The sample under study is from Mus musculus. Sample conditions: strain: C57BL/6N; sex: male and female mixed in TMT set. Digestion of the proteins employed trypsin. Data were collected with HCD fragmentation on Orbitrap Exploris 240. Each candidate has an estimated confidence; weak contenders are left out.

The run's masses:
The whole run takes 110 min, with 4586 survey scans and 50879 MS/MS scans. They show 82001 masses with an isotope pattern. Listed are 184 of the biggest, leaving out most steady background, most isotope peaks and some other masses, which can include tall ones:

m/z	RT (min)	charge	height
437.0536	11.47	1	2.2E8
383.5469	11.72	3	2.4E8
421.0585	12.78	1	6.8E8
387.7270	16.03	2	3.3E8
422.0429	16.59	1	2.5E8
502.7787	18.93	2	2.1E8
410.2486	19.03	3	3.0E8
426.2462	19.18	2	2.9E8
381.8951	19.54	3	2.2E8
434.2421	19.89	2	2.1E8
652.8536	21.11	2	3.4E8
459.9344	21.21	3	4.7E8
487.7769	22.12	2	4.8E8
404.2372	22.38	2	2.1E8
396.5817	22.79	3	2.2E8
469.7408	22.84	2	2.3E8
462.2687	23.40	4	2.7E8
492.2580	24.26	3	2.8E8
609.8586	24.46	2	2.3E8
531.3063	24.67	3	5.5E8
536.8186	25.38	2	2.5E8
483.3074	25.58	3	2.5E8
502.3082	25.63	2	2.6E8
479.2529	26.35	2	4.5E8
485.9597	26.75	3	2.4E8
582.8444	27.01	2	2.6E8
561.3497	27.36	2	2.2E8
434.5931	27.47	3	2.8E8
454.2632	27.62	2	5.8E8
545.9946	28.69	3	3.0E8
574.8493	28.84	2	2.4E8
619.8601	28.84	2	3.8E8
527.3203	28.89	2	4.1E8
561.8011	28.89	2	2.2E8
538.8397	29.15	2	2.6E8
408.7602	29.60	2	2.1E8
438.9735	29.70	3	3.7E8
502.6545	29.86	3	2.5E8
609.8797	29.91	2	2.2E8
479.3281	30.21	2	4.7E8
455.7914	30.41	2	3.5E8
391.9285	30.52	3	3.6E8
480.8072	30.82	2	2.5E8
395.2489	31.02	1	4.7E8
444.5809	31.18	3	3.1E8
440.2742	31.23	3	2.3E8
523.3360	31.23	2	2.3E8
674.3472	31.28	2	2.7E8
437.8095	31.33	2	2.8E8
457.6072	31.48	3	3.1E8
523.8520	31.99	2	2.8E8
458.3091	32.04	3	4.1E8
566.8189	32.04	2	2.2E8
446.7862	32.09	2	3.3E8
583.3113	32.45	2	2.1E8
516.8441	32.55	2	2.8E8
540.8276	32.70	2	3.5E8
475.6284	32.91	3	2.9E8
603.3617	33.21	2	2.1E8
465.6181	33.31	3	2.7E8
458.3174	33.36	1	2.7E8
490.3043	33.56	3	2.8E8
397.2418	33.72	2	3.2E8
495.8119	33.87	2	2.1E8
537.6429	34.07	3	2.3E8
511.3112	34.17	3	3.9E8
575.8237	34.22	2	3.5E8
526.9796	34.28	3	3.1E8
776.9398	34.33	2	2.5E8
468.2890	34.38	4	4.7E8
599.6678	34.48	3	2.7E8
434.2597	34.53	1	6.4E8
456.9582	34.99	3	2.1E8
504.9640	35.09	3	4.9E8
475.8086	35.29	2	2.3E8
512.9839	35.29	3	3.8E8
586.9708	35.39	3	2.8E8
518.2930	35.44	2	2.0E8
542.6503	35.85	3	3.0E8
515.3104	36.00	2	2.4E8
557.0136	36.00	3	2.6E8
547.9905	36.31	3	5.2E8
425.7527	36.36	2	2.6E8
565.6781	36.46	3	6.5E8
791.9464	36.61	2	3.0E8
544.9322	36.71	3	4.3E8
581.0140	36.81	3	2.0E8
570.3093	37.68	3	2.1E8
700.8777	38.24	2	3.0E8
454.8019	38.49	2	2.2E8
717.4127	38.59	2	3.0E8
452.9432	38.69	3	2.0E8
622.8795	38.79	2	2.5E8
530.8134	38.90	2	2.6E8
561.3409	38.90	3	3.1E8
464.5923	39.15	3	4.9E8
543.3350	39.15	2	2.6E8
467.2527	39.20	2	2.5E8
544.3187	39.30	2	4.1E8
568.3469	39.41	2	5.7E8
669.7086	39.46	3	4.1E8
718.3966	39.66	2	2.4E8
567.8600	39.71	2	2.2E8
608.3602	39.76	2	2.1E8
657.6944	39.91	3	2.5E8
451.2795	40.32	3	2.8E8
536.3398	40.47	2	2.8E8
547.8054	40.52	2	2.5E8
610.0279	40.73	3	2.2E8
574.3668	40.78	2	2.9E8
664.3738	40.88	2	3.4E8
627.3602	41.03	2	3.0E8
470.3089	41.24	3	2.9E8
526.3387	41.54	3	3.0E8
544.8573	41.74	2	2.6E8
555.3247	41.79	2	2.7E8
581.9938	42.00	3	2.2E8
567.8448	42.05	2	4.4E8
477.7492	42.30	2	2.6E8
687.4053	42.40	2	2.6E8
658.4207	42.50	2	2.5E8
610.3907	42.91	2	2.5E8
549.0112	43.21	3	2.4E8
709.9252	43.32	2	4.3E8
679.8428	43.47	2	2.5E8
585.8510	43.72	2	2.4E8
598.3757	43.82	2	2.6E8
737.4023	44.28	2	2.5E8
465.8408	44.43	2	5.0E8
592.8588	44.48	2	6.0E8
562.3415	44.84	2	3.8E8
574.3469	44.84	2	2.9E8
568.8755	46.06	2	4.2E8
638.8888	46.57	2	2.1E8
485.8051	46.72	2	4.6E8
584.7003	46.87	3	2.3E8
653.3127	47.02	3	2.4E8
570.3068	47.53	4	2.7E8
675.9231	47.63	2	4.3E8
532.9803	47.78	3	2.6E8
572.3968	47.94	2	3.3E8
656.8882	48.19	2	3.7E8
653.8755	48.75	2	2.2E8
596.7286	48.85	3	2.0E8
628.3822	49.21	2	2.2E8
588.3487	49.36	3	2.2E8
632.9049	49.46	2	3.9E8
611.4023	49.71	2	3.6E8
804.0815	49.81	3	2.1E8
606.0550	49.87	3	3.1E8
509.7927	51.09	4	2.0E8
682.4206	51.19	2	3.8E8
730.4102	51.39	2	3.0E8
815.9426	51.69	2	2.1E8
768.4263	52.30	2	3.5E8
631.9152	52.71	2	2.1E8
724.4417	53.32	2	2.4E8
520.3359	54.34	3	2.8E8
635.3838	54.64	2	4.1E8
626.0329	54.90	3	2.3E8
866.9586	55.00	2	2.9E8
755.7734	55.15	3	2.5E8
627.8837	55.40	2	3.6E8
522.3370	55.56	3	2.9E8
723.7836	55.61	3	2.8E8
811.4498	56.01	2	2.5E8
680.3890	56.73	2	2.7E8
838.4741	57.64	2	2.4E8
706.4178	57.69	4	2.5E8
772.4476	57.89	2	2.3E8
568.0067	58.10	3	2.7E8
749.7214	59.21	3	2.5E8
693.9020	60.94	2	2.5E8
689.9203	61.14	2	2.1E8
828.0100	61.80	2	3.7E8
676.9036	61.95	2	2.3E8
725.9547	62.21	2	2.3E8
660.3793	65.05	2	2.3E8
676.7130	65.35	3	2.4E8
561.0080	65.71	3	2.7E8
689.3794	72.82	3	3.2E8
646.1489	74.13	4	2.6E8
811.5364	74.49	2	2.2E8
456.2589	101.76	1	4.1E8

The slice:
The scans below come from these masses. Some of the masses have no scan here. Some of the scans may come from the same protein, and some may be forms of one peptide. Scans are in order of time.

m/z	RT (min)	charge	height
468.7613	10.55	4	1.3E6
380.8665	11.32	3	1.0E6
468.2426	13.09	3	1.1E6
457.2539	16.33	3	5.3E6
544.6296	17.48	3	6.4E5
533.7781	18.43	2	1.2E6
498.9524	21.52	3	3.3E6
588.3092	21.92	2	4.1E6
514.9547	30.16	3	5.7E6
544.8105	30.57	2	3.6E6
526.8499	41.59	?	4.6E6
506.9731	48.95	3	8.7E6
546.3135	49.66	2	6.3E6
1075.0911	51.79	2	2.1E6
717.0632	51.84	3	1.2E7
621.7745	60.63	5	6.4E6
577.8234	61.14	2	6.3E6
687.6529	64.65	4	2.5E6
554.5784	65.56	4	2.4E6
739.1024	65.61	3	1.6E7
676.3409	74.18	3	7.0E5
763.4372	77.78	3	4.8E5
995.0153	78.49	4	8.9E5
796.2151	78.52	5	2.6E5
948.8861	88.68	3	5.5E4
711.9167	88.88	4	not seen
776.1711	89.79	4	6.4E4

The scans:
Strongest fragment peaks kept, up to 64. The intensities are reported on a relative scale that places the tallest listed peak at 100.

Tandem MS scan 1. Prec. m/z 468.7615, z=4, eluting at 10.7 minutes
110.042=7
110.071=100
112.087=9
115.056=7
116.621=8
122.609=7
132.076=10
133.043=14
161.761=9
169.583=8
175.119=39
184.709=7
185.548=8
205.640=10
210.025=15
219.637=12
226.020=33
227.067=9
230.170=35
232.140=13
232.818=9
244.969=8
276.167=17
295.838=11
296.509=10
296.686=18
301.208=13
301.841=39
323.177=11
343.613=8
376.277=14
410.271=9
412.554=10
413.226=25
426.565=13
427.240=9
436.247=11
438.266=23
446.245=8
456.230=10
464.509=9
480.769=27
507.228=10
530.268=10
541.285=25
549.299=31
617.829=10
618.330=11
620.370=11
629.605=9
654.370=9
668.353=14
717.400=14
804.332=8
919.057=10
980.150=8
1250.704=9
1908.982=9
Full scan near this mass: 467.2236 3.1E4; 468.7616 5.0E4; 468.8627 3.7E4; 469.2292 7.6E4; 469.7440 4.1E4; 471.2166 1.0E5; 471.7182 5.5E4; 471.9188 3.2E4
Annotation:
376.277  y1 +K[+229.1629]
717.400  y4 +PED
480.769  y6^2+ +SR
549.299  y7^2+ +H
617.829  y8^2+ +H
668.353  y9^2+ +T
301.208  b1 +[+229.1629]-A
438.266  b2 +H
219.637  b2^2+
620.370  b4-H2O
618.330  b9-NH3^2+
410.271  a2
464.509  parent-NH3^4+
110.071  imm. H
112.087  imm. R-NH3
230.170  whole tag
Peptide call: [+229.1629]-AHVTHHSRPEDK[+229.1629]
Confidence: 99%
Other possibilities: none in contention
From: H-2 class I histocompatibility antigen, K-B alpha chain (H2-K1, P01901)

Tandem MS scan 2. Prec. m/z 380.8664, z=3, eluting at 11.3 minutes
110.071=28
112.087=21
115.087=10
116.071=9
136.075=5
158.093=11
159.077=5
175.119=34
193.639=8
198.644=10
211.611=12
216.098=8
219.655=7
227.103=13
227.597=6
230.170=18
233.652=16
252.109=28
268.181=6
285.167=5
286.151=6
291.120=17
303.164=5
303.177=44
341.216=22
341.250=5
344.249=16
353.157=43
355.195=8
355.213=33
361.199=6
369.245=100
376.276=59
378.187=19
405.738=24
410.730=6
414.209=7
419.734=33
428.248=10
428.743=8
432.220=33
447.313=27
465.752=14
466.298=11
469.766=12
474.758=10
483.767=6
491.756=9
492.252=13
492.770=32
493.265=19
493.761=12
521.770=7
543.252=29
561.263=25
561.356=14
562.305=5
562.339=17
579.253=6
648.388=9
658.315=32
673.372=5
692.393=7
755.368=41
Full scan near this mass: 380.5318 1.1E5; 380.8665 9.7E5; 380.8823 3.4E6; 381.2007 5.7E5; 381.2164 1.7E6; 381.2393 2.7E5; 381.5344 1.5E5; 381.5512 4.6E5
Annotation:
376.276  y1 +K[+229.1629]
447.313  y2 +A
562.339  y3 +D
252.109  b2 +HN
353.157  b3 +T
579.253  b5 +PE
673.372  y4-H2O
493.265  y7-H2O^2+
110.071  imm. H
230.170  whole tag
Peptide call: HNTPEDAK[+229.1629]
Confidence: 98%
Other possibilities: none in contention
From: Dolichyl-diphosphooligosaccharide--protein glycosyltransferase subunit STT3A (Stt3a, P46978)

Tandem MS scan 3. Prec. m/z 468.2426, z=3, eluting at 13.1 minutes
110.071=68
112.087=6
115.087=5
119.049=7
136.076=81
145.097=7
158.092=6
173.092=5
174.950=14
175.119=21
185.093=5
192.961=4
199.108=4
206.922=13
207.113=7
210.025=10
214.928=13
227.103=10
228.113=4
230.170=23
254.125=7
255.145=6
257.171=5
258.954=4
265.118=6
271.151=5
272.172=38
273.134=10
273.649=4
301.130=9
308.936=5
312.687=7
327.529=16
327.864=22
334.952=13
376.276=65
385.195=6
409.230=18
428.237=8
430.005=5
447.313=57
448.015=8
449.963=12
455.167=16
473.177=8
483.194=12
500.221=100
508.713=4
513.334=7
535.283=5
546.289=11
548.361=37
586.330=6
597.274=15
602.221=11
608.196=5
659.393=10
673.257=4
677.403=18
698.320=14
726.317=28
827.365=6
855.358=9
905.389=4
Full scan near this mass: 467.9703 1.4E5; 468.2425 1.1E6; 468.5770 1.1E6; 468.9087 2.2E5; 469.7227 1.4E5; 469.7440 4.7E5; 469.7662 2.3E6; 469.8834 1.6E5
Annotation:
376.276  y1 +K[+229.1629]
447.313  y2 +A
548.361  y3 +T
677.403  y4 +E
271.151  b2 +NR
385.195  b3 +N
500.221  b4 +D
597.274  b5 +P
726.317  b6 +E
855.358  b7 +E
659.393  y4-H2O
254.125  b2-NH3
483.194  b4-NH3
698.320  a6
827.365  a7
112.087  imm. R-NH3
230.170  whole tag
Peptide call: NRNDPEETAK[+229.1629]
Confidence: 99%
Other possibilities: none in contention
From: Major vault protein (Mvp, Q9EQK5)

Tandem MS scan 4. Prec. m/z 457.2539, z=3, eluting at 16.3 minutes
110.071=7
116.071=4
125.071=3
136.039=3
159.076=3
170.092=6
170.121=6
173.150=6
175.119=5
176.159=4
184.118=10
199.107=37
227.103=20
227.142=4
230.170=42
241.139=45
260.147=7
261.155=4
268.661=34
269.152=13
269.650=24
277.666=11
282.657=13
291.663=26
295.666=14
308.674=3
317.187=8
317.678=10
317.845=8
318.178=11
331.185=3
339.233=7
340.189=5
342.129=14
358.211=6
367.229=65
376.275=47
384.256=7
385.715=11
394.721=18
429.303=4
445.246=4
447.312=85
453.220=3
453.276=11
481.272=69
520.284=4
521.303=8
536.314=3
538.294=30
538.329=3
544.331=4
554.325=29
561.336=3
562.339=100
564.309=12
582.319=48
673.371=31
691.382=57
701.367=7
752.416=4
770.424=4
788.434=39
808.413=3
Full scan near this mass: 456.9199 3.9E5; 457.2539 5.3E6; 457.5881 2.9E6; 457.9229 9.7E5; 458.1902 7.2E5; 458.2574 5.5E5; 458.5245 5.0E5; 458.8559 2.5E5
Compared with scan 2, the neutral mass is about 229.16 Da heavier. The peaks in common include scan 2's y1, y2 and y3. Moved by the same mass: scan 2's b2 to 481.272, b3 to 582.319, b5 to 808.413.
Annotation:
376.275  y1 +K[+229.1629]
447.312  y2 +A
562.339  y3 +D
691.382  y4 +E
788.434  y5 +P
394.721  y5^2+
445.246  y6^2+ +T
367.229  b1 +[+229.1629]-H
184.118  b1^2+
481.272  b2 +N
241.139  b2^2+
582.319  b3 +T
291.663  b3^2+
340.189  b4^2+ +P
808.413  b5 +E
429.303  y2-H2O
544.331  y3-H2O
673.371  y4-H2O
770.424  y5-H2O
385.715  y5-H2O^2+
564.309  b3-H2O
282.657  b3-H2O^2+
331.185  b4-H2O^2+
453.220  b6-H2O^2+
339.233  a1
453.276  a2
554.325  a3
199.107  int TP
227.103  int PE
342.129  int PED
110.071  imm. H
230.170  whole tag
Peptide call: [+229.1629]-HNTPEDAK[+229.1629]
Confidence: 99%
Other possibilities: none in contention
From: Dolichyl-diphosphooligosaccharide--protein glycosyltransferase subunit STT3A (Stt3a, P46978)

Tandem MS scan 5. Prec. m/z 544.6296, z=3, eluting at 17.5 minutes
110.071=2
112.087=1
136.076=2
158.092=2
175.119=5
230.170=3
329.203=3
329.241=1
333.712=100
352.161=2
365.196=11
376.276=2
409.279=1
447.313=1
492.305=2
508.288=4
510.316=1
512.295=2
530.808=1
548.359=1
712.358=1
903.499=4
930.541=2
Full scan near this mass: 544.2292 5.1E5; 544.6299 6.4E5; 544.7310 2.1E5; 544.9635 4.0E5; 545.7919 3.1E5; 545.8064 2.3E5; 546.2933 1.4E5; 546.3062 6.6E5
Relative to scan 3, the neutral mass is about 229.16 Da heavier. The peaks in common include scan 3's y1, y2 and y3.
Annotation:
376.276  y1 +K[+229.1629]
447.313  y2 +A
548.359  y3 +T
903.499  y6 +PEE
365.196  b4^2+
712.358  b4-NH3
112.087  imm. R-NH3
230.170  whole tag
Peptide call: [+229.1629]-NRNDPEETAK[+229.1629]
Confidence: 90%
Other possibilities: none in contention
From: Major vault protein (Mvp, Q9EQK5)

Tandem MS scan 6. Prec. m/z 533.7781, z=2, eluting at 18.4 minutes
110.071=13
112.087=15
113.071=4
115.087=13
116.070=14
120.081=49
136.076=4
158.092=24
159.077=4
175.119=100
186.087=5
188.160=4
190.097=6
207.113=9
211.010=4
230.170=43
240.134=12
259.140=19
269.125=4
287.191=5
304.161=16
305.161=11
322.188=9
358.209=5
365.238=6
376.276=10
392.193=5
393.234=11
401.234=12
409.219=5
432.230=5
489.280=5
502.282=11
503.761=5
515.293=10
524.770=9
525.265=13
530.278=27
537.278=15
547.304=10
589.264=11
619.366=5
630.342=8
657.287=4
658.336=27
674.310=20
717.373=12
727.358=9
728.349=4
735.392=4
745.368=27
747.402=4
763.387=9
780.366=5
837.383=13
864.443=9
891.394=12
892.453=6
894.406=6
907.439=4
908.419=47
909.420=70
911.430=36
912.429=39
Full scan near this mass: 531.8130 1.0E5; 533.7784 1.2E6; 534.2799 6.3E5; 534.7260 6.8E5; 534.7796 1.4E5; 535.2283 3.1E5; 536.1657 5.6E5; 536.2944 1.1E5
Annotation:
175.119  y1 +R
322.188  y2 +F
409.219  y3 +S
537.278  y4 +Q
780.366  y6 +NE
287.191  b1 +[+229.1629]-G
401.234  b2 +N
530.278  b3 +E
658.336  b4 +Q
745.368  b5 +S
158.092  y1-NH3
305.161  y2-NH3
392.193  y3-NH3
727.358  b5-H2O
502.282  a3
630.342  a4
717.373  a5
524.770  parent-H2O^2+
525.265  parent-NH3^2+
112.087  imm. R-NH3
120.081  imm. F
230.170  whole tag
Peptide call: [+229.1629]-GNEQSFR
Confidence: 99%
Other possibilities: none in contention
From: H-2 class I histocompatibility antigen, K-B alpha chain (H2-K1, P01901) (or a close relative)

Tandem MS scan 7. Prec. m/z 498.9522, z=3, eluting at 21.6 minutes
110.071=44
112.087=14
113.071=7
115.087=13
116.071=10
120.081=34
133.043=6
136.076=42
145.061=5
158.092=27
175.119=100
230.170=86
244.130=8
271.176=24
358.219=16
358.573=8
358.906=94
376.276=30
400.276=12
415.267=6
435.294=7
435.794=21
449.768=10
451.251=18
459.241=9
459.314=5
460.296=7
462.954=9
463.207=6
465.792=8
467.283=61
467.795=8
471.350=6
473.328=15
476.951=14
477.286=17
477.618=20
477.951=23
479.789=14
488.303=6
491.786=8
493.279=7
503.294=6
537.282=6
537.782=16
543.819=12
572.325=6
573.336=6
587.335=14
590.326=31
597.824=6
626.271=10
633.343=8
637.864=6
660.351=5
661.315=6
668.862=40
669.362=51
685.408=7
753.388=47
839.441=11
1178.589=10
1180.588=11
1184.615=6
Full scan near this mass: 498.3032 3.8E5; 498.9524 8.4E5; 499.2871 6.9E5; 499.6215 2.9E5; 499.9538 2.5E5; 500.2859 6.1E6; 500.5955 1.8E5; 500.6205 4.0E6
Annotation:
175.119  y1 +R
537.282  y4 +QSF
597.824  y8^2+
415.267  b4^2+
479.789  b5^2+ +E
543.819  b6^2+ +Q
587.335  b7^2+ +S
158.092  y1-NH3
493.279  parent-NH3^3+
112.087  imm. R-NH3
120.081  imm. F
230.170  whole tag
Peptide call: [+229.1629]-AK[+229.1629]GNEQSFR
Confidence: 99%
Other possibilities: none in contention
From: H-2 class I histocompatibility antigen, K-B alpha chain (H2-K1, P01901) (or a close relative)

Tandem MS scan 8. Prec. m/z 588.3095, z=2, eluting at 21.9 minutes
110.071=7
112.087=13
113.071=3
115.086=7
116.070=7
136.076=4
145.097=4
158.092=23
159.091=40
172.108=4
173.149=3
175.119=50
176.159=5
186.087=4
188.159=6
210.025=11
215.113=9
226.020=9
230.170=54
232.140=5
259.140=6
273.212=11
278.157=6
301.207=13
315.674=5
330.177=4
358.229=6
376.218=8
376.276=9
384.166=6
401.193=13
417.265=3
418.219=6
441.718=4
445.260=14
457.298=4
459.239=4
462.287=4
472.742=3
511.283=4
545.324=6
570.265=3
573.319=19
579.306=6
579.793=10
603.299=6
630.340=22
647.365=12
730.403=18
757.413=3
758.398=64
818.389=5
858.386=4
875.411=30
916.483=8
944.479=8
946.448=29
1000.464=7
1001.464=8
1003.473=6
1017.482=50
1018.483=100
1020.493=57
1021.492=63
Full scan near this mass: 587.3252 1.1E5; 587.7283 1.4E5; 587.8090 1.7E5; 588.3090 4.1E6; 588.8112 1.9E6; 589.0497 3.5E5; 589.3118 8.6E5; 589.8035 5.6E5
Annotation:
175.119  y1 +R
232.140  y2 +G
418.219  y3 +W
603.299  y5 +GQ
818.389  y7 +SQ
875.411  y8 +G
301.207  b1 +[+229.1629]-A
358.229  b2 +G
445.260  b3 +S
573.319  b4 +Q
630.340  b5 +G
758.398  b6 +Q
944.479  b7 +W
158.092  y1-NH3
215.113  y2-NH3
401.193  y3-NH3
858.386  y8-NH3
273.212  a1
417.265  a3
545.324  a4
730.403  a6
916.483  a7
579.306  parent-H2O^2+
579.793  parent-NH3^2+
112.087  imm. R-NH3
159.091  imm. W
230.170  whole tag
Peptide call: [+229.1629]-AGSQGQWGR
Confidence: 99%
Other possibilities: none in contention
From: 7-dehydrocholesterol reductase (Dhcr7, O88455)

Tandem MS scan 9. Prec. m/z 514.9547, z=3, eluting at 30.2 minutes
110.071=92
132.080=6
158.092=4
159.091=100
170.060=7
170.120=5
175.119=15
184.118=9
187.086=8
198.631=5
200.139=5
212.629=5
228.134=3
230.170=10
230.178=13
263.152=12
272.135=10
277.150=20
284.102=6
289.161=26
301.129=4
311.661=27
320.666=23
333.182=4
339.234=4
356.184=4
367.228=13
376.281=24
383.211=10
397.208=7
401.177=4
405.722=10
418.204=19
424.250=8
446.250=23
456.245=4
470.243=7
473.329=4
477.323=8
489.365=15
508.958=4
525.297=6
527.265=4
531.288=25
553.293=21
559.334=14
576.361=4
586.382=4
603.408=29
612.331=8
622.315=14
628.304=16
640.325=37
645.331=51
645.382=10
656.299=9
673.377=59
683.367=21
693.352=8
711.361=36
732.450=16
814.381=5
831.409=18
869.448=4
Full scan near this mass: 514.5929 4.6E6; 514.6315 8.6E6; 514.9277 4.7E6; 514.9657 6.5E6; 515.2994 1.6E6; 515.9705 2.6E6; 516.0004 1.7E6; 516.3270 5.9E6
Annotation: nothing assigned
Peptide call: not identified
Several fragments fit a peptide of similar m/z: [+229.1629]-HGESAWNLENR, charge 3, m/z 514.59; its peaks: y1 175.119, y2 289.161, y3 418.204, b2 424.250, y4 531.288, b3 553.293, b4 640.325, y5 645.331, b5 711.361, y6 831.409

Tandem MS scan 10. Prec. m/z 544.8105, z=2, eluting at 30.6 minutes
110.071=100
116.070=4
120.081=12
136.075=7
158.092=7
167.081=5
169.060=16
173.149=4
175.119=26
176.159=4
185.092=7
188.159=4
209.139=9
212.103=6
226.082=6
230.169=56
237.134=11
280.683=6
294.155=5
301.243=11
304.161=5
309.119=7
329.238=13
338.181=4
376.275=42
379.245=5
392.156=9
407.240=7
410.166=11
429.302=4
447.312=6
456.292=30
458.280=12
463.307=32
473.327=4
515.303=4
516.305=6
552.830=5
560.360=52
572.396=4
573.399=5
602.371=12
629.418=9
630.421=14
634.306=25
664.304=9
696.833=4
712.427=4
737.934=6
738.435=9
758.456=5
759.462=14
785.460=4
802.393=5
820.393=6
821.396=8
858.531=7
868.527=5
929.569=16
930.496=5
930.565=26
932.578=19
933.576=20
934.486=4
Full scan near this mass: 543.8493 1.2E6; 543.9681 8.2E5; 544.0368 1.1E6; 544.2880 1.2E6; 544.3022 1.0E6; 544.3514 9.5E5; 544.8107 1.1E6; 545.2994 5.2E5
Annotation:
175.119  y1 +R
304.161  y2 +E
329.238  b1 +[+229.1629]-V
458.280  b2 +E
785.460  b5 +VVE
158.092  y1-NH3
301.243  a1
230.169  whole tag
Peptide call: [+229.1629]-VEVVEER
Confidence: 45%
Other possibilities: another sequence or form (55%)
From: Major vault protein (Mvp, Q9EQK5), if the peptide is right

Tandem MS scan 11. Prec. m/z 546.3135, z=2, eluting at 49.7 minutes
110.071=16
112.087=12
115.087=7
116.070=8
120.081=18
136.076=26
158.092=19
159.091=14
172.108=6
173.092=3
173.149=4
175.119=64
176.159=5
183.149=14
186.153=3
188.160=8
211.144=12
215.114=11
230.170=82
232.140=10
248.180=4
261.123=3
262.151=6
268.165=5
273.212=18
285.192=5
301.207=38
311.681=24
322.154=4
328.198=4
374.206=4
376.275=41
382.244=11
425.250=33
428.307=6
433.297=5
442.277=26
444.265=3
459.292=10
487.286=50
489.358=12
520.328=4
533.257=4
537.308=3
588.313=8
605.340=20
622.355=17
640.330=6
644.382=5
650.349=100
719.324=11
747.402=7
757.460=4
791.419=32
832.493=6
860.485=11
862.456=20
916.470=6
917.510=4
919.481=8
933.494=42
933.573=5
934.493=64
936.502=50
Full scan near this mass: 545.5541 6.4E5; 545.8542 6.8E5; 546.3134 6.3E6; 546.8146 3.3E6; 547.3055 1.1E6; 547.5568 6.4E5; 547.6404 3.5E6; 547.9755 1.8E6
Annotation:
175.119  y1 +R
232.140  y2 +G
442.277  y4 +PL
605.340  y5 +Y
791.419  y6 +W
301.207  b1 +[+229.1629]-A
487.286  b2 +W
650.349  b3 +Y
747.402  b4 +P
860.485  b5 +L
917.510  b6 +G
158.092  y1-NH3
215.114  y2-NH3
328.198  y3-NH3
425.250  y4-NH3
588.313  y5-NH3
273.212  a1
459.292  a2
622.355  a3
832.493  a5
537.308  parent-H2O^2+
183.149  int PL-CO
211.144  int PL
261.123  int YP
268.165  int PLG
374.206  int YPL
112.087  imm. R-NH3
136.076  imm. Y
159.091  imm. W
230.170  whole tag
Peptide call: [+229.1629]-AWYPLGR
Confidence: 99%
Other possibilities: none in contention
From: Dolichyl-diphosphooligosaccharide--protein glycosyltransferase subunit STT3A (Stt3a, P46978) (or a close relative)

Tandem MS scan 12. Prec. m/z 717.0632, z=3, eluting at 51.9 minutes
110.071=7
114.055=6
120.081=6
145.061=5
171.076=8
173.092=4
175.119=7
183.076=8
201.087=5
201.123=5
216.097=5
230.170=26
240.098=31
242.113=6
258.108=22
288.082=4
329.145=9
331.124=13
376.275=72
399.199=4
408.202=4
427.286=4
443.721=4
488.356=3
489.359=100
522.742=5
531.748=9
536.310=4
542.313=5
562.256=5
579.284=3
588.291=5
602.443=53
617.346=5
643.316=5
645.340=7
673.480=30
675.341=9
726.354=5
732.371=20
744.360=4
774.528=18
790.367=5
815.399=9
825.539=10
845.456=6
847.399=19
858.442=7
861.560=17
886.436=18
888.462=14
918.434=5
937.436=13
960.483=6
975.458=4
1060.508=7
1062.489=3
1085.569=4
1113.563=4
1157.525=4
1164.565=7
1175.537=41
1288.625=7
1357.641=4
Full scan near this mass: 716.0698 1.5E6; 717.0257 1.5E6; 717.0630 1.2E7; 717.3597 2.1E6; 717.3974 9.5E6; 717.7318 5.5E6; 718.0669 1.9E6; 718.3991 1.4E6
Annotation:
376.275  y1 +K[+229.1629]
489.359  y2 +L
602.443  y3 +I
673.480  y4 +A
774.528  y5 +T
861.560  y6 +S
114.055  b1 +[+42.0106]-A
201.087  b2 +S
258.108  b3 +G
329.145  b4 +A
888.462  b7 +DSK[+229.1629]
1060.508  b9 +GD
1175.537  b10 +D
1288.625  b11 +L
183.076  b2-H2O
240.098  b3-H2O
1157.525  b10-H2O
1357.641  b12-H2O
173.092  a2
145.061  int SG
201.123  int LS
216.097  int SGA
288.082  int GDD
331.124  int SGAD
617.346  int DSK[+229.1629]G
645.340  int K[+229.1629]GDD
230.170  whole tag
Peptide call: [+42.0106]-ASGADSK[+229.1629]GDDLSTAILK[+229.1629]
Confidence: 99%
Other possibilities: none in contention
From: Transitional endoplasmic reticulum ATPase (Vcp, Q01853)

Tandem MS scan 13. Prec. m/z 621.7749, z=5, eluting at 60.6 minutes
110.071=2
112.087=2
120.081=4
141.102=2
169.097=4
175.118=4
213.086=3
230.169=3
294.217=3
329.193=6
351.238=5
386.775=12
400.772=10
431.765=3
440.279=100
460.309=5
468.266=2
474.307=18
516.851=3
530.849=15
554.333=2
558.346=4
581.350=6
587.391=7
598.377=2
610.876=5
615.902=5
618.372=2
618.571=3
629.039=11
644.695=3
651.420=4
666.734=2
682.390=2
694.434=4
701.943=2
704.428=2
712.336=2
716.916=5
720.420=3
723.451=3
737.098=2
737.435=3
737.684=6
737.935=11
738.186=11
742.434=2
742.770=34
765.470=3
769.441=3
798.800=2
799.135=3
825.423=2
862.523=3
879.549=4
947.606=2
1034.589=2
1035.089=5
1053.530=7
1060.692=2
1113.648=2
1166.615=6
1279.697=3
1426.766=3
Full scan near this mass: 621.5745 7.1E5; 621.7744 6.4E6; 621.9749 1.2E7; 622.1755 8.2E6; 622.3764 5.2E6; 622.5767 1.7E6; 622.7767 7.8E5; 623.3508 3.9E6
Annotation:
175.118  y1 +R
329.193  y3 +PG
598.377  y5 +LR
879.549  y8 +PAI
440.279  y8^2+
554.333  y10^2+ +ID
610.876  y11^2+ +I
716.916  y13^2+ +PD
644.695  y18^3+
682.390  y19^3+ +I
294.217  b1^2+ +[+229.1629]-K[+229.1629]
351.238  b2^2+ +N
400.772  b3^2+ +V
947.606  b4 +F
474.307  b4^2+
1060.692  b5 +I
530.849  b5^2+
587.391  b6^2+ +I
615.902  b7^2+ +G
651.420  b8^2+ +A
701.943  b9^2+ +T
558.346  b11^3+ +NR
629.039  b13^3+ +PD
666.734  b14^3+ +I
704.428  b15^3+ +I
1113.648  b16^2+ +D
742.770  b16^3+
798.800  b18^3+ +PA
468.266  y4-NH3
581.350  y5-NH3
694.434  y6-NH3
765.470  y7-NH3
862.523  y8-NH3
431.765  y8-NH3^2+
618.372  parent-NH3^5+
141.102  int PA-CO
169.097  int PA
213.086  int PD
112.087  imm. R-NH3
120.081  imm. F
230.169  whole tag
618.571  parent-NH3^5+ isotope
799.135  b18^3+ isotope
Peptide call: [+229.1629]-K[+229.1629]NVFIIGATNRPDIIDPAILRPGR
Confidence: 99%
Other possibilities: none in contention
From: Transitional endoplasmic reticulum ATPase (Vcp, Q01853)

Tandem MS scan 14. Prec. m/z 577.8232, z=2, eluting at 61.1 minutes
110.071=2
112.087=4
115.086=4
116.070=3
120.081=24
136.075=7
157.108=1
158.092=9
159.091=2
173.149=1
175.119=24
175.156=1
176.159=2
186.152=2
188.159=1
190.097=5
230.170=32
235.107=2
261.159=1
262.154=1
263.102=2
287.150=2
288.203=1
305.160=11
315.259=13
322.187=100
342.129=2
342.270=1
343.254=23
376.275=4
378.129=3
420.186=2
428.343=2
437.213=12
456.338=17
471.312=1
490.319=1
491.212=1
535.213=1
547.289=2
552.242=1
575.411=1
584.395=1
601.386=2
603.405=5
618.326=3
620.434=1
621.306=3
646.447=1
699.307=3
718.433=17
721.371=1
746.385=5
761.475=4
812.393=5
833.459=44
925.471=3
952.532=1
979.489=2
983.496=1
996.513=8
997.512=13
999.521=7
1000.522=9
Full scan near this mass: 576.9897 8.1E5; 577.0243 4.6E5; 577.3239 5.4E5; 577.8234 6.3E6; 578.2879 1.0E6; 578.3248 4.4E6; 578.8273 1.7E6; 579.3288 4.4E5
Annotation:
175.119  y1 +R
322.187  y2 +F
437.213  y3 +D
552.242  y4 +D
699.307  y5 +F
812.393  y6 +I
343.254  b1 +[+229.1629]-I
456.338  b2 +I
603.405  b3 +F
718.433  b4 +D
833.459  b5 +D
157.108  y1-H2O
158.092  y1-NH3
305.160  y2-NH3
420.186  y3-NH3
535.213  y4-NH3
315.259  a1
428.343  a2
575.411  a3
235.107  int FD-CO
261.159  int IF
263.102  int FD
378.129  int FDD
491.212  int IFDD
112.087  imm. R-NH3
120.081  imm. F
230.170  whole tag
Peptide call: [+229.1629]-IIFDDFR
Confidence: 99%
Other possibilities: none in contention
From: Dolichyl-diphosphooligosaccharide--protein glycosyltransferase subunit STT3A (Stt3a, P46978)

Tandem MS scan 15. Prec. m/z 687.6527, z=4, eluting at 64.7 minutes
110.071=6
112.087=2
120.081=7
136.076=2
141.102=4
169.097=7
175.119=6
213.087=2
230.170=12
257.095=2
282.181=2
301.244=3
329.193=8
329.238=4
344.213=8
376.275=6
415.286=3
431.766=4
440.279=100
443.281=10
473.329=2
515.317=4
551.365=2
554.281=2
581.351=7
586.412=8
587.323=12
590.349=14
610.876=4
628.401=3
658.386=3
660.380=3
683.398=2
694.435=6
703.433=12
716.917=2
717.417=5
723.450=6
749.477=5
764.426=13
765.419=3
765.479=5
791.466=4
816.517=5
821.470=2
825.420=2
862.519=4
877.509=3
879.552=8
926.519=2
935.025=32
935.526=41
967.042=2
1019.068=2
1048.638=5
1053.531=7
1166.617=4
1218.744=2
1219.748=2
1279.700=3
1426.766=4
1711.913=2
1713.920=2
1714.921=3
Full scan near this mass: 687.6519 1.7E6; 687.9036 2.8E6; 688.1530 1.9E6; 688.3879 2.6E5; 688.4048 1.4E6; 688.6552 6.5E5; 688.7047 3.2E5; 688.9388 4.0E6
Relative to scan 13, this peptide measures about 357.26 Da lighter. The peaks in common include that scan's y1, y3, y8, y8^2+, y11^2+ and y13^2+. Shifted by that mass, divided by the ion's charge: scan 13's b4 to 590.349 (b3 here), b5 to 703.433 (b4 here), b16^2+ to 935.025 (b15^2+ here).
Annotation:
175.119  y1 +R
329.193  y3 +PG
879.552  y8
440.279  y8^2+
610.876  y11^2+ +IID
716.917  y13^2+ +PD
344.213  b1 +[+229.1629]-N
443.281  b2 +V
590.349  b3 +F
703.433  b4 +I
816.517  b5 +I
658.386  b10^2+
764.426  b12^2+ +PD
877.509  b14^2+ +II
935.025  b15^2+ +D
1019.068  b17^2+ +PA
581.351  y5-NH3
694.435  y6-NH3
765.479  y7-NH3
862.519  y8-NH3
431.766  y8-NH3^2+
926.519  b15-NH3^2+
415.286  a2
683.398  parent-NH3^4+
141.102  int PA-CO
169.097  int PA
213.087  int PD
282.181  int PAI
551.365  int PAILR
554.281  int PDIID
112.087  imm. R-NH3
120.081  imm. F
230.170  whole tag
935.526  b15^2+ isotope
Peptide call: [+229.1629]-NVFIIGATNRPDIIDPAILRPGR
Confidence: 99%
Other possibilities: none in contention
From: Transitional endoplasmic reticulum ATPase (Vcp, Q01853)

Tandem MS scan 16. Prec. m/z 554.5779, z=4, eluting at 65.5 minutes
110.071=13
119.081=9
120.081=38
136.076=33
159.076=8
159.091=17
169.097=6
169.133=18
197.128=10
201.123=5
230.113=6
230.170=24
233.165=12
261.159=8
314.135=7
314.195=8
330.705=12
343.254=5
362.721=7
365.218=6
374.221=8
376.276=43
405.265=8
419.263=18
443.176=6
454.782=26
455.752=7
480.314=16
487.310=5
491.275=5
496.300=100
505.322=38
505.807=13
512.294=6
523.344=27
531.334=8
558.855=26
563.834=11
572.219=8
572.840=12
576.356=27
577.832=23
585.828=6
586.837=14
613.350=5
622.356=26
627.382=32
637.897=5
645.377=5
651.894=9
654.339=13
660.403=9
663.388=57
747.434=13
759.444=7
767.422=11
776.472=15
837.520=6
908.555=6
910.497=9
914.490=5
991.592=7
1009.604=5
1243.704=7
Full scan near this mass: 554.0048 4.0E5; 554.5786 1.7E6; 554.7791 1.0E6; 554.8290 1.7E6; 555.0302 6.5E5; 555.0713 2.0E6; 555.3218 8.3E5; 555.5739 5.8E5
Annotation:
376.276  y1 +K[+229.1629]
505.322  y2 +E
576.356  y3 +A
663.388  y4 +S
776.472  y5 +I
343.254  b1 +[+229.1629]-I
480.314  b2 +H
627.382  b3 +F
314.195  b3^2+
362.721  b4^2+ +P
837.520  b5 +L
419.263  b5^2+
908.555  b6 +A
454.782  b6^2+
1009.604  b7 +T
586.837  b8^2+ +Y
1243.704  b9 +A
622.356  b9^2+
487.310  y2-H2O
645.377  y4-H2O
759.444  y5-NH3
991.592  b7-H2O
496.300  b7-H2O^2+
577.832  b8-H2O^2+
613.350  b9-H2O^2+
159.076  int SA
169.097  int AP
169.133  int PV-CO
197.128  int PV
201.123  int IS
110.071  imm. H
120.081  imm. F
136.076  imm. Y
230.170  whole tag
Peptide call: [+229.1629]-IHFPLATYAPVISAEK[+229.1629]
Confidence: 99%
Other possibilities: none in contention
From: Tubulin alpha-1A chain (Tuba1a, P68369) (or a close relative)

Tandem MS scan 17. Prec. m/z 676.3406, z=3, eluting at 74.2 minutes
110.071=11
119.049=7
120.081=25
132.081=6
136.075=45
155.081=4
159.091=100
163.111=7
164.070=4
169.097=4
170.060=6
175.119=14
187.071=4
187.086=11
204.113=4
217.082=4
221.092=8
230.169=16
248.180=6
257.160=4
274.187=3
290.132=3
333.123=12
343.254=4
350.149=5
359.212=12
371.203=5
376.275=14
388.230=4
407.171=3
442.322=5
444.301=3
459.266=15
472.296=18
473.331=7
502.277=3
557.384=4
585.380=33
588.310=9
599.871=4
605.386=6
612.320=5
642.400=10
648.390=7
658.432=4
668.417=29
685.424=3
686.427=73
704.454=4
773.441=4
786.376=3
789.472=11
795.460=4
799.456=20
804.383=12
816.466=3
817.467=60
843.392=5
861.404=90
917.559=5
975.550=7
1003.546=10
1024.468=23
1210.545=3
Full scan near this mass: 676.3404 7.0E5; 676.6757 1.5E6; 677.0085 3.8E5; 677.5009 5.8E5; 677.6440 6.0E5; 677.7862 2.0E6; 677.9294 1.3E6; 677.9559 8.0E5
Annotation:
175.119  y1 +R
274.187  y2 +V
388.230  y3 +N
459.266  y4 +A
588.310  y5 +E
804.383  y7 +ES
861.404  y8 +G
1210.545  y10 +W[+15.9949]F
359.212  b1 +[+229.1629]-E
472.296  b2 +L
585.380  b3 +L
686.427  b4 +T
817.467  b5 +M
257.160  y2-NH3
371.203  y3-NH3
786.376  y7-H2O
843.392  y8-H2O
668.417  b4-H2O
799.456  b5-H2O
444.301  a2
557.384  a3
658.432  a4
789.472  a5
187.071  int GE
217.082  int ES
350.149  int W[+15.9949]F
407.171  int W[+15.9949]FG
120.081  imm. F
159.091  imm. W
230.169  whole tag
Peptide call: [+229.1629]-ELLTMW[+15.9949]FGESEANVR
Confidence: 98%
Other possibilities: none in contention
From: Transitional endoplasmic reticulum ATPase (Vcp, Q01853)

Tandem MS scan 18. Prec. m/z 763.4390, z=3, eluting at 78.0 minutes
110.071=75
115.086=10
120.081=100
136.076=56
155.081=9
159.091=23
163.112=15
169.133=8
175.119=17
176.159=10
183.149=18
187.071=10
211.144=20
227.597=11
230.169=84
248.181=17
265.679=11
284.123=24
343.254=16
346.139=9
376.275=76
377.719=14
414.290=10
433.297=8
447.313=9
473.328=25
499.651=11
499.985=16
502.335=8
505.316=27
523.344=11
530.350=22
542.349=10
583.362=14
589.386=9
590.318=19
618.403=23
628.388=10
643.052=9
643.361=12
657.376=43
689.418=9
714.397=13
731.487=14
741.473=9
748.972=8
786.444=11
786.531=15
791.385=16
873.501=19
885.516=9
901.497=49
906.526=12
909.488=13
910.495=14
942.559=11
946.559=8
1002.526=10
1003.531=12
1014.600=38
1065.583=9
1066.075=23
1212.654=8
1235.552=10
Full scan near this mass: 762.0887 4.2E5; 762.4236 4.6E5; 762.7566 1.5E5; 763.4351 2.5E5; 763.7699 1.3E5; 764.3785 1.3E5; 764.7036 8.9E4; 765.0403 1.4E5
Annotation:
376.275  y1 +K[+229.1629]
505.316  y2 +E
618.403  y3 +L
731.487  y4 +L
1014.600  y7 +PGE
343.254  b1 +[+229.1629]-L
414.290  b2 +A
542.349  b3 +Q
657.376  b4 +D
901.497  b6 +PF
873.501  a6
284.123  int PGE
120.081  imm. F
136.076  imm. Y
230.169  whole tag
Peptide call: [+229.1629]-LAQDPFPLYPGELLEK[+229.1629]
Confidence: 99%
Other possibilities: none in contention
From: Major vault protein (Mvp, Q9EQK5)

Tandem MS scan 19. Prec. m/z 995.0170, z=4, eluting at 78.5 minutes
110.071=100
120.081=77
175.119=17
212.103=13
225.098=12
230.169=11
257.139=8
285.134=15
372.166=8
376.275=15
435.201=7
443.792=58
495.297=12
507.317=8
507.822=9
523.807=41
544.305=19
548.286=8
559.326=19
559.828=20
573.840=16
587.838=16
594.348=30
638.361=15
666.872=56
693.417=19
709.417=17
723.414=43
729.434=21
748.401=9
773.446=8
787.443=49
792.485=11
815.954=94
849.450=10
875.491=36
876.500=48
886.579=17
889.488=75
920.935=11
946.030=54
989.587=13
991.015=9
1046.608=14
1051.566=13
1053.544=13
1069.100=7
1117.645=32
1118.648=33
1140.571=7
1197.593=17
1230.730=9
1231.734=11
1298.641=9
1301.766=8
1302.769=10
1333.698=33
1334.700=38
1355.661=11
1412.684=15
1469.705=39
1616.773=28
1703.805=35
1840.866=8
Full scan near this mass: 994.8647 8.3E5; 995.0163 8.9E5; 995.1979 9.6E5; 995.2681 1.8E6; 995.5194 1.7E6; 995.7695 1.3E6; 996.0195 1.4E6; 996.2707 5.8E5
Annotation:
175.119  y1 +R
435.201  y3 +ME
548.286  y4 +L
748.401  y6 +SL
849.450  y7 +T
1053.544  y9 +GF
1140.571  y10 +S
1197.593  y11 +G
1298.641  y12 +T
1355.661  y13 +G
1412.684  y14 +G
1469.705  y15 +G
1616.773  y16 +F
1703.805  y17 +S
1840.866  y18 +H
920.935  y18^2+
886.579  b4
443.792  b4^2+
507.822  b5^2+ +Q
587.838  b6^2+ +C[+57.0215]
638.361  b7^2+ +T
666.872  b8^2+ +G
723.414  b9^2+ +L
787.443  b10^2+ +Q
815.954  b11^2+ +G
889.488  b12^2+ +F
946.030  b13^2+ +L
1069.100  b15^2+ +VF
225.098  int HS
257.139  int FH-CO
285.134  int FH
372.166  int FHS
110.071  imm. H
120.081  imm. F
230.169  whole tag
Peptide call: [+229.1629]-K[+229.1629]LADQC[+57.0215]TGLQGFLVFHSFGGGTGSGFTSLLMER
Confidence: 99%
Other possibilities: none in contention
From: Tubulin alpha-1A chain (Tuba1a, P68369) (or a close relative)
Probable co-eluting peptide: [+229.1629]-LISGEFIGALAMSEPNAGSDVVSMK[+229.1629], charge 3, m/z 994.53; its peaks: y1 376.275, y2 507.317, y3 594.348, y4 693.417, b5 729.434, y5 792.485, b6 876.500, b7 989.587, b8 1046.608, y8 1051.566, b9 1117.645, b10 1230.730, b11 1301.766, y11 1333.698

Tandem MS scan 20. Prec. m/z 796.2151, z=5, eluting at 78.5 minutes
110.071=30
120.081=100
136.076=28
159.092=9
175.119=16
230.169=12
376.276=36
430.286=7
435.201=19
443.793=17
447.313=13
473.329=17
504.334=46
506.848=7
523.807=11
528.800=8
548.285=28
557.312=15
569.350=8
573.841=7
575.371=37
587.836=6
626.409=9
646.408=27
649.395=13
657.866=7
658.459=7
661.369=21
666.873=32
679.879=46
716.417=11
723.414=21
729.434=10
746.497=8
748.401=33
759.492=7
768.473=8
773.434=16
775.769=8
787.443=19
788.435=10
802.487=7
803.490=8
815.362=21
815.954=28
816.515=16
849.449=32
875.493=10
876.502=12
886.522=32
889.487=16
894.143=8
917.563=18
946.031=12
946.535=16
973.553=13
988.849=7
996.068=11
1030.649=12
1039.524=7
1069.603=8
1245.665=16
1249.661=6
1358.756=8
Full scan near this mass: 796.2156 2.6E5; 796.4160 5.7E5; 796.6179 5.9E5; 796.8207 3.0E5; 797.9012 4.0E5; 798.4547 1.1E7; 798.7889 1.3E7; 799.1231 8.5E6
The same neutral mass as scan 19, in a different charge state and at about the same time. Shared peaks include scan 19's b11^2+, b12^2+, b13^2+, y1, y3, y4, y6 and y7.
Annotation:
175.119  y1 +R
435.201  y3 +ME
548.285  y4 +L
661.369  y5 +L
748.401  y6 +S
849.449  y7 +T
443.793  b4^2+
587.836  b6^2+ +QC[+57.0215]
666.873  b8^2+ +TG
723.414  b9^2+ +L
787.443  b10^2+ +Q
815.954  b11^2+ +G
889.487  b12^2+ +F
946.031  b13^2+ +L
657.866  b8-H2O^2+
1245.665  b18-H2O^2+
110.071  imm. H
120.081  imm. F
230.169  whole tag
946.535  b13^2+ isotope
Peptide call: [+229.1629]-K[+229.1629]LADQC[+57.0215]TGLQGFLVFHSFGGGTGSGFTSLLMER
Confidence: 90%
Other possibilities: none in contention
From: Tubulin alpha-1A chain (Tuba1a, P68369) (or a close relative)
Probable co-eluting peptide: [+229.1629]-EPLFGISTGNIITGLAAGAK[+229.1629], charge 3, m/z 796.80; its peaks: y1 376.276, y2 447.313, y3 504.334, b3 569.350, y4 575.371, y5 646.408, b4 716.417, y6 759.492, b5 773.434, y7 816.515, b6 886.522, y8 917.563, b7 973.553, y9 1030.649, b11 1358.756

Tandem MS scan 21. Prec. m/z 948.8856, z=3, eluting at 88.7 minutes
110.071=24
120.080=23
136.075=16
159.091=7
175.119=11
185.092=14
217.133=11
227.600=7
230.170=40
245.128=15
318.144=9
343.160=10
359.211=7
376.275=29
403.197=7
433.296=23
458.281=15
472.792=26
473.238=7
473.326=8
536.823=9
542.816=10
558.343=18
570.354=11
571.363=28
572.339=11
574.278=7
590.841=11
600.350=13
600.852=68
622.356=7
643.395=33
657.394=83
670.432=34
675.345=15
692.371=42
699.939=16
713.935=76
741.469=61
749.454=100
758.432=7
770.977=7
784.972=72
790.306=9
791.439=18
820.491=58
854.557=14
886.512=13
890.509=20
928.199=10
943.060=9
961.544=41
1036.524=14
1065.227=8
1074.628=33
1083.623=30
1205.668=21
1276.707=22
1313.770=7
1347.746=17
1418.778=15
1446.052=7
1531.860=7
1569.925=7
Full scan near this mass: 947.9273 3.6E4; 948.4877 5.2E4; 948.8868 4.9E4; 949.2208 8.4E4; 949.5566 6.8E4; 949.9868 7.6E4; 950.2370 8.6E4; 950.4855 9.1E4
Annotation:
175.119  y1 +R
692.371  y6
791.439  y7 +V
890.509  y8 +V
961.544  y9 +A
1074.628  y10 +I
1205.668  y11 +M
1276.707  y12 +A
1347.746  y13 +A
1418.778  y14 +A
1531.860  y15 +L
359.211  b1 +[+229.1629]-E
472.792  b4^2+ +LK[+229.1629]D
536.823  b6^2+ +AG
572.339  b7^2+ +A
600.852  b8^2+ +G
1313.770  b9 +L
657.394  b9^2+
713.935  b10^2+ +L
749.454  b11^2+ +A
784.972  b12^2+ +A
820.491  b13^2+ +A
675.345  y6-NH3
318.144  int PGY
136.075  imm. Y
230.170  whole tag
Peptide call: [+229.1629]-ELK[+229.1629]DAGAGLLAAAMIAVVPGYISR
Confidence: 99%
Other possibilities: none in contention
From: Dolichyl-diphosphooligosaccharide--protein glycosyltransferase subunit STT3A (Stt3a, P46978)

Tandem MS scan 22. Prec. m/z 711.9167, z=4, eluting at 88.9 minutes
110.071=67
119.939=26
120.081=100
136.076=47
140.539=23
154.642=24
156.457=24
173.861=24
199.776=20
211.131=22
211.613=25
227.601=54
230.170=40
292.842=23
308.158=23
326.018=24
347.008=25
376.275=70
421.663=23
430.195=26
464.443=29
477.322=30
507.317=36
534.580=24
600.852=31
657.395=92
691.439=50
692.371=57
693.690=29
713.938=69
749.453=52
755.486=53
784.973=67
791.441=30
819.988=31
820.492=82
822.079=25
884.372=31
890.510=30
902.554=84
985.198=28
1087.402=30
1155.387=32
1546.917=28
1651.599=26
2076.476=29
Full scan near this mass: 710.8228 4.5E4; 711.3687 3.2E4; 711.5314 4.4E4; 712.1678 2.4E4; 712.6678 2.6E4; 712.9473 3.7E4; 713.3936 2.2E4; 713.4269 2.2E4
The same neutral mass as scan 21, in a different charge state and at about the same time. Shared peaks include that scan's b9^2+, b10^2+, b11^2+, b12^2+, b13^2+, y6, y7 and y8.
Annotation:
692.371  y6
791.441  y7 +V
890.510  y8 +V
600.852  b8^2+
657.395  b9^2+ +L
713.938  b10^2+ +L
749.453  b11^2+ +A
784.973  b12^2+ +A
820.492  b13^2+ +A
136.076  imm. Y
230.170  whole tag
Peptide call: [+229.1629]-ELK[+229.1629]DAGAGLLAAAMIAVVPGYISR
Confidence: 90%
Other possibilities: none in contention
From: Dolichyl-diphosphooligosaccharide--protein glycosyltransferase subunit STT3A (Stt3a, P46978)

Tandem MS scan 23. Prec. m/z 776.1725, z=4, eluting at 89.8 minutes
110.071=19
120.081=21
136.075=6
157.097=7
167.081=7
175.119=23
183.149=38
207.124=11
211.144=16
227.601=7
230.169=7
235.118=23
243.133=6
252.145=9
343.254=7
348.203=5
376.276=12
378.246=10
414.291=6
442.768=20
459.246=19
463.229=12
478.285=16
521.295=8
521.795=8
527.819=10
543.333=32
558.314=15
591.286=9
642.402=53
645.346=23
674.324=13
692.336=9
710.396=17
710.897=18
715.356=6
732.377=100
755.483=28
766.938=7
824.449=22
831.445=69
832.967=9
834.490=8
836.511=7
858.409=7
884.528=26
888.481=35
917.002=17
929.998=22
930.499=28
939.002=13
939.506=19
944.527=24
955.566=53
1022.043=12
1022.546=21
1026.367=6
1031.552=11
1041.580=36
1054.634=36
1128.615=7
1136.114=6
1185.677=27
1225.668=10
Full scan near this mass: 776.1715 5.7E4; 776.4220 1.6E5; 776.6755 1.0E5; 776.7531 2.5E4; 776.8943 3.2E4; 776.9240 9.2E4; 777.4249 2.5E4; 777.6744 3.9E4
Annotation:
175.119  y1 +R
459.246  y3 +FH
558.314  y4 +V
645.346  y5 +S
732.377  y6 +S
831.445  y7 +V
944.527  y8 +L
1041.580  y9 +P
521.295  y9^2+
1128.615  y10 +S
1225.668  y11 +P
343.254  b1 +[+229.1629]-L
414.291  b2 +A
543.333  b3 +E
642.402  b4 +V
755.483  b5 +L
884.528  b6 +E
955.566  b7 +A
1054.634  b8 +V
1185.677  b9 +M
710.396  b11^2+ +PH
766.938  b12^2+ +L
824.449  b13^2+ +D
888.481  b14^2+ +Q
939.002  b15^2+ +T
1136.114  b19^2+
715.356  y6-NH3
929.998  b15-H2O^2+
930.499  b15-NH3^2+
1022.043  b17-H2O^2+
183.149  int PL-CO
207.124  int PH-CO
211.144  int PL
235.118  int PH
243.133  int LE
348.203  int PHL
463.229  int PHLD
591.286  int PHLDQ
692.336  int PHLDQT
110.071  imm. H
120.081  imm. F
230.169  whole tag
521.795  y9^2+ isotope
710.897  b11^2+ isotope
939.506  b15^2+ isotope
1022.546  b17-H2O^2+ isotope
Peptide call: [+229.1629]-LAEVLEAVMPHLDQTPSPLVSSVFHR
Confidence: 99%
Other possibilities: none in contention
From: Ubiquitin conjugation factor E4 A (Ube4a, E9Q735)

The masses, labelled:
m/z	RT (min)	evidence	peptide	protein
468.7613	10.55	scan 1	[+229.1629]-AHVTHHSRPEDK[+229.1629]	H2-K1
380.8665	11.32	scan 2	HNTPEDAK[+229.1629]	Stt3a
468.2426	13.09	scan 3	NRNDPEETAK[+229.1629]	Mvp
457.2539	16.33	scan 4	[+229.1629]-HNTPEDAK[+229.1629]	Stt3a
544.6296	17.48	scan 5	[+229.1629]-NRNDPEETAK[+229.1629]	Mvp
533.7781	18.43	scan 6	[+229.1629]-GNEQSFR	H2-K1 (or a close relative)
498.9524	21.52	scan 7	[+229.1629]-AK[+229.1629]GNEQSFR	H2-K1 (or a close relative)
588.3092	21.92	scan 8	[+229.1629]-AGSQGQWGR	Dhcr7
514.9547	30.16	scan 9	unknown	-
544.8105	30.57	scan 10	[+229.1629]-VEVVEER (only a guess)	Mvp, if the peptide is right
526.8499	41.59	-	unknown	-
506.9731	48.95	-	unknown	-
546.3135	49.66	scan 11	[+229.1629]-AWYPLGR	Stt3a (or a close relative)
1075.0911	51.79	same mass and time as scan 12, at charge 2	[+42.0106]-ASGADSK[+229.1629]GDDLSTAILK[+229.1629]	Vcp
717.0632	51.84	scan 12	[+42.0106]-ASGADSK[+229.1629]GDDLSTAILK[+229.1629]	Vcp
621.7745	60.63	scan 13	[+229.1629]-K[+229.1629]NVFIIGATNRPDIIDPAILRPGR	Vcp
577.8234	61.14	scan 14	[+229.1629]-IIFDDFR	Stt3a
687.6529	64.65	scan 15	[+229.1629]-NVFIIGATNRPDIIDPAILRPGR	Vcp
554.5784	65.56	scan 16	[+229.1629]-IHFPLATYAPVISAEK[+229.1629]	Tuba1a (or a close relative)
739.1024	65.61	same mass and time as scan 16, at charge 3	[+229.1629]-IHFPLATYAPVISAEK[+229.1629]	Tuba1a (or a close relative)
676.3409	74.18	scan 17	[+229.1629]-ELLTMW[+15.9949]FGESEANVR	Vcp
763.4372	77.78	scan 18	[+229.1629]-LAQDPFPLYPGELLEK[+229.1629]	Mvp
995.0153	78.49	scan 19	[+229.1629]-K[+229.1629]LADQC[+57.0215]TGLQGFLVFHSFGGGTGSGFTSLLMER	Tuba1a (or a close relative)
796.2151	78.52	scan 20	[+229.1629]-K[+229.1629]LADQC[+57.0215]TGLQGFLVFHSFGGGTGSGFTSLLMER	Tuba1a (or a close relative)
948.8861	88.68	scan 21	[+229.1629]-ELK[+229.1629]DAGAGLLAAAMIAVVPGYISR	Stt3a
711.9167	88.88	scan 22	[+229.1629]-ELK[+229.1629]DAGAGLLAAAMIAVVPGYISR	Stt3a
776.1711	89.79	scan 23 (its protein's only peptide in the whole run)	[+229.1629]-LAEVLEAVMPHLDQTPSPLVSSVFHR	Ube4a (rests on one peptide)

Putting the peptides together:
- Scans 1, 6 and 7: 3 peptides of H-2 class I histocompatibility antigen, K-B alpha chain (H2-K1, P01901). These scans cover residues 88-96 and 208-219 of its 369 residues. 2 of the peptides could also come from a close relative.
- Scans 2, 4, 11, 14, 21 and 22: 4 peptides of Dolichyl-diphosphooligosaccharide--protein glycosyltransferase subunit STT3A (Stt3a, P46978). These scans cover residues 76-82, 137-160, 500-506 and 514-521 of its 705 residues. 1 of the peptides could also come from a close relative.
- Scans 3, 5 and 18: 2 peptides of Major vault protein (Mvp, Q9EQK5). These scans cover residues 92-107 and 551-560 of its 861 residues. Scan 10 may belong here too.
- Scans 12, 13, 15 and 17: 4 peptides of Transitional endoplasmic reticulum ATPase (Vcp, Q01853). These scans cover residues 2-18, 546-560 and 615-638 of its 806 residues.
- Scans 16, 19 and 20: 2 peptides of Tubulin alpha-1A chain (Tuba1a, P68369). These scans cover residues 124-156 and 265-280 of its 451 residues. Each could also come from a close relative.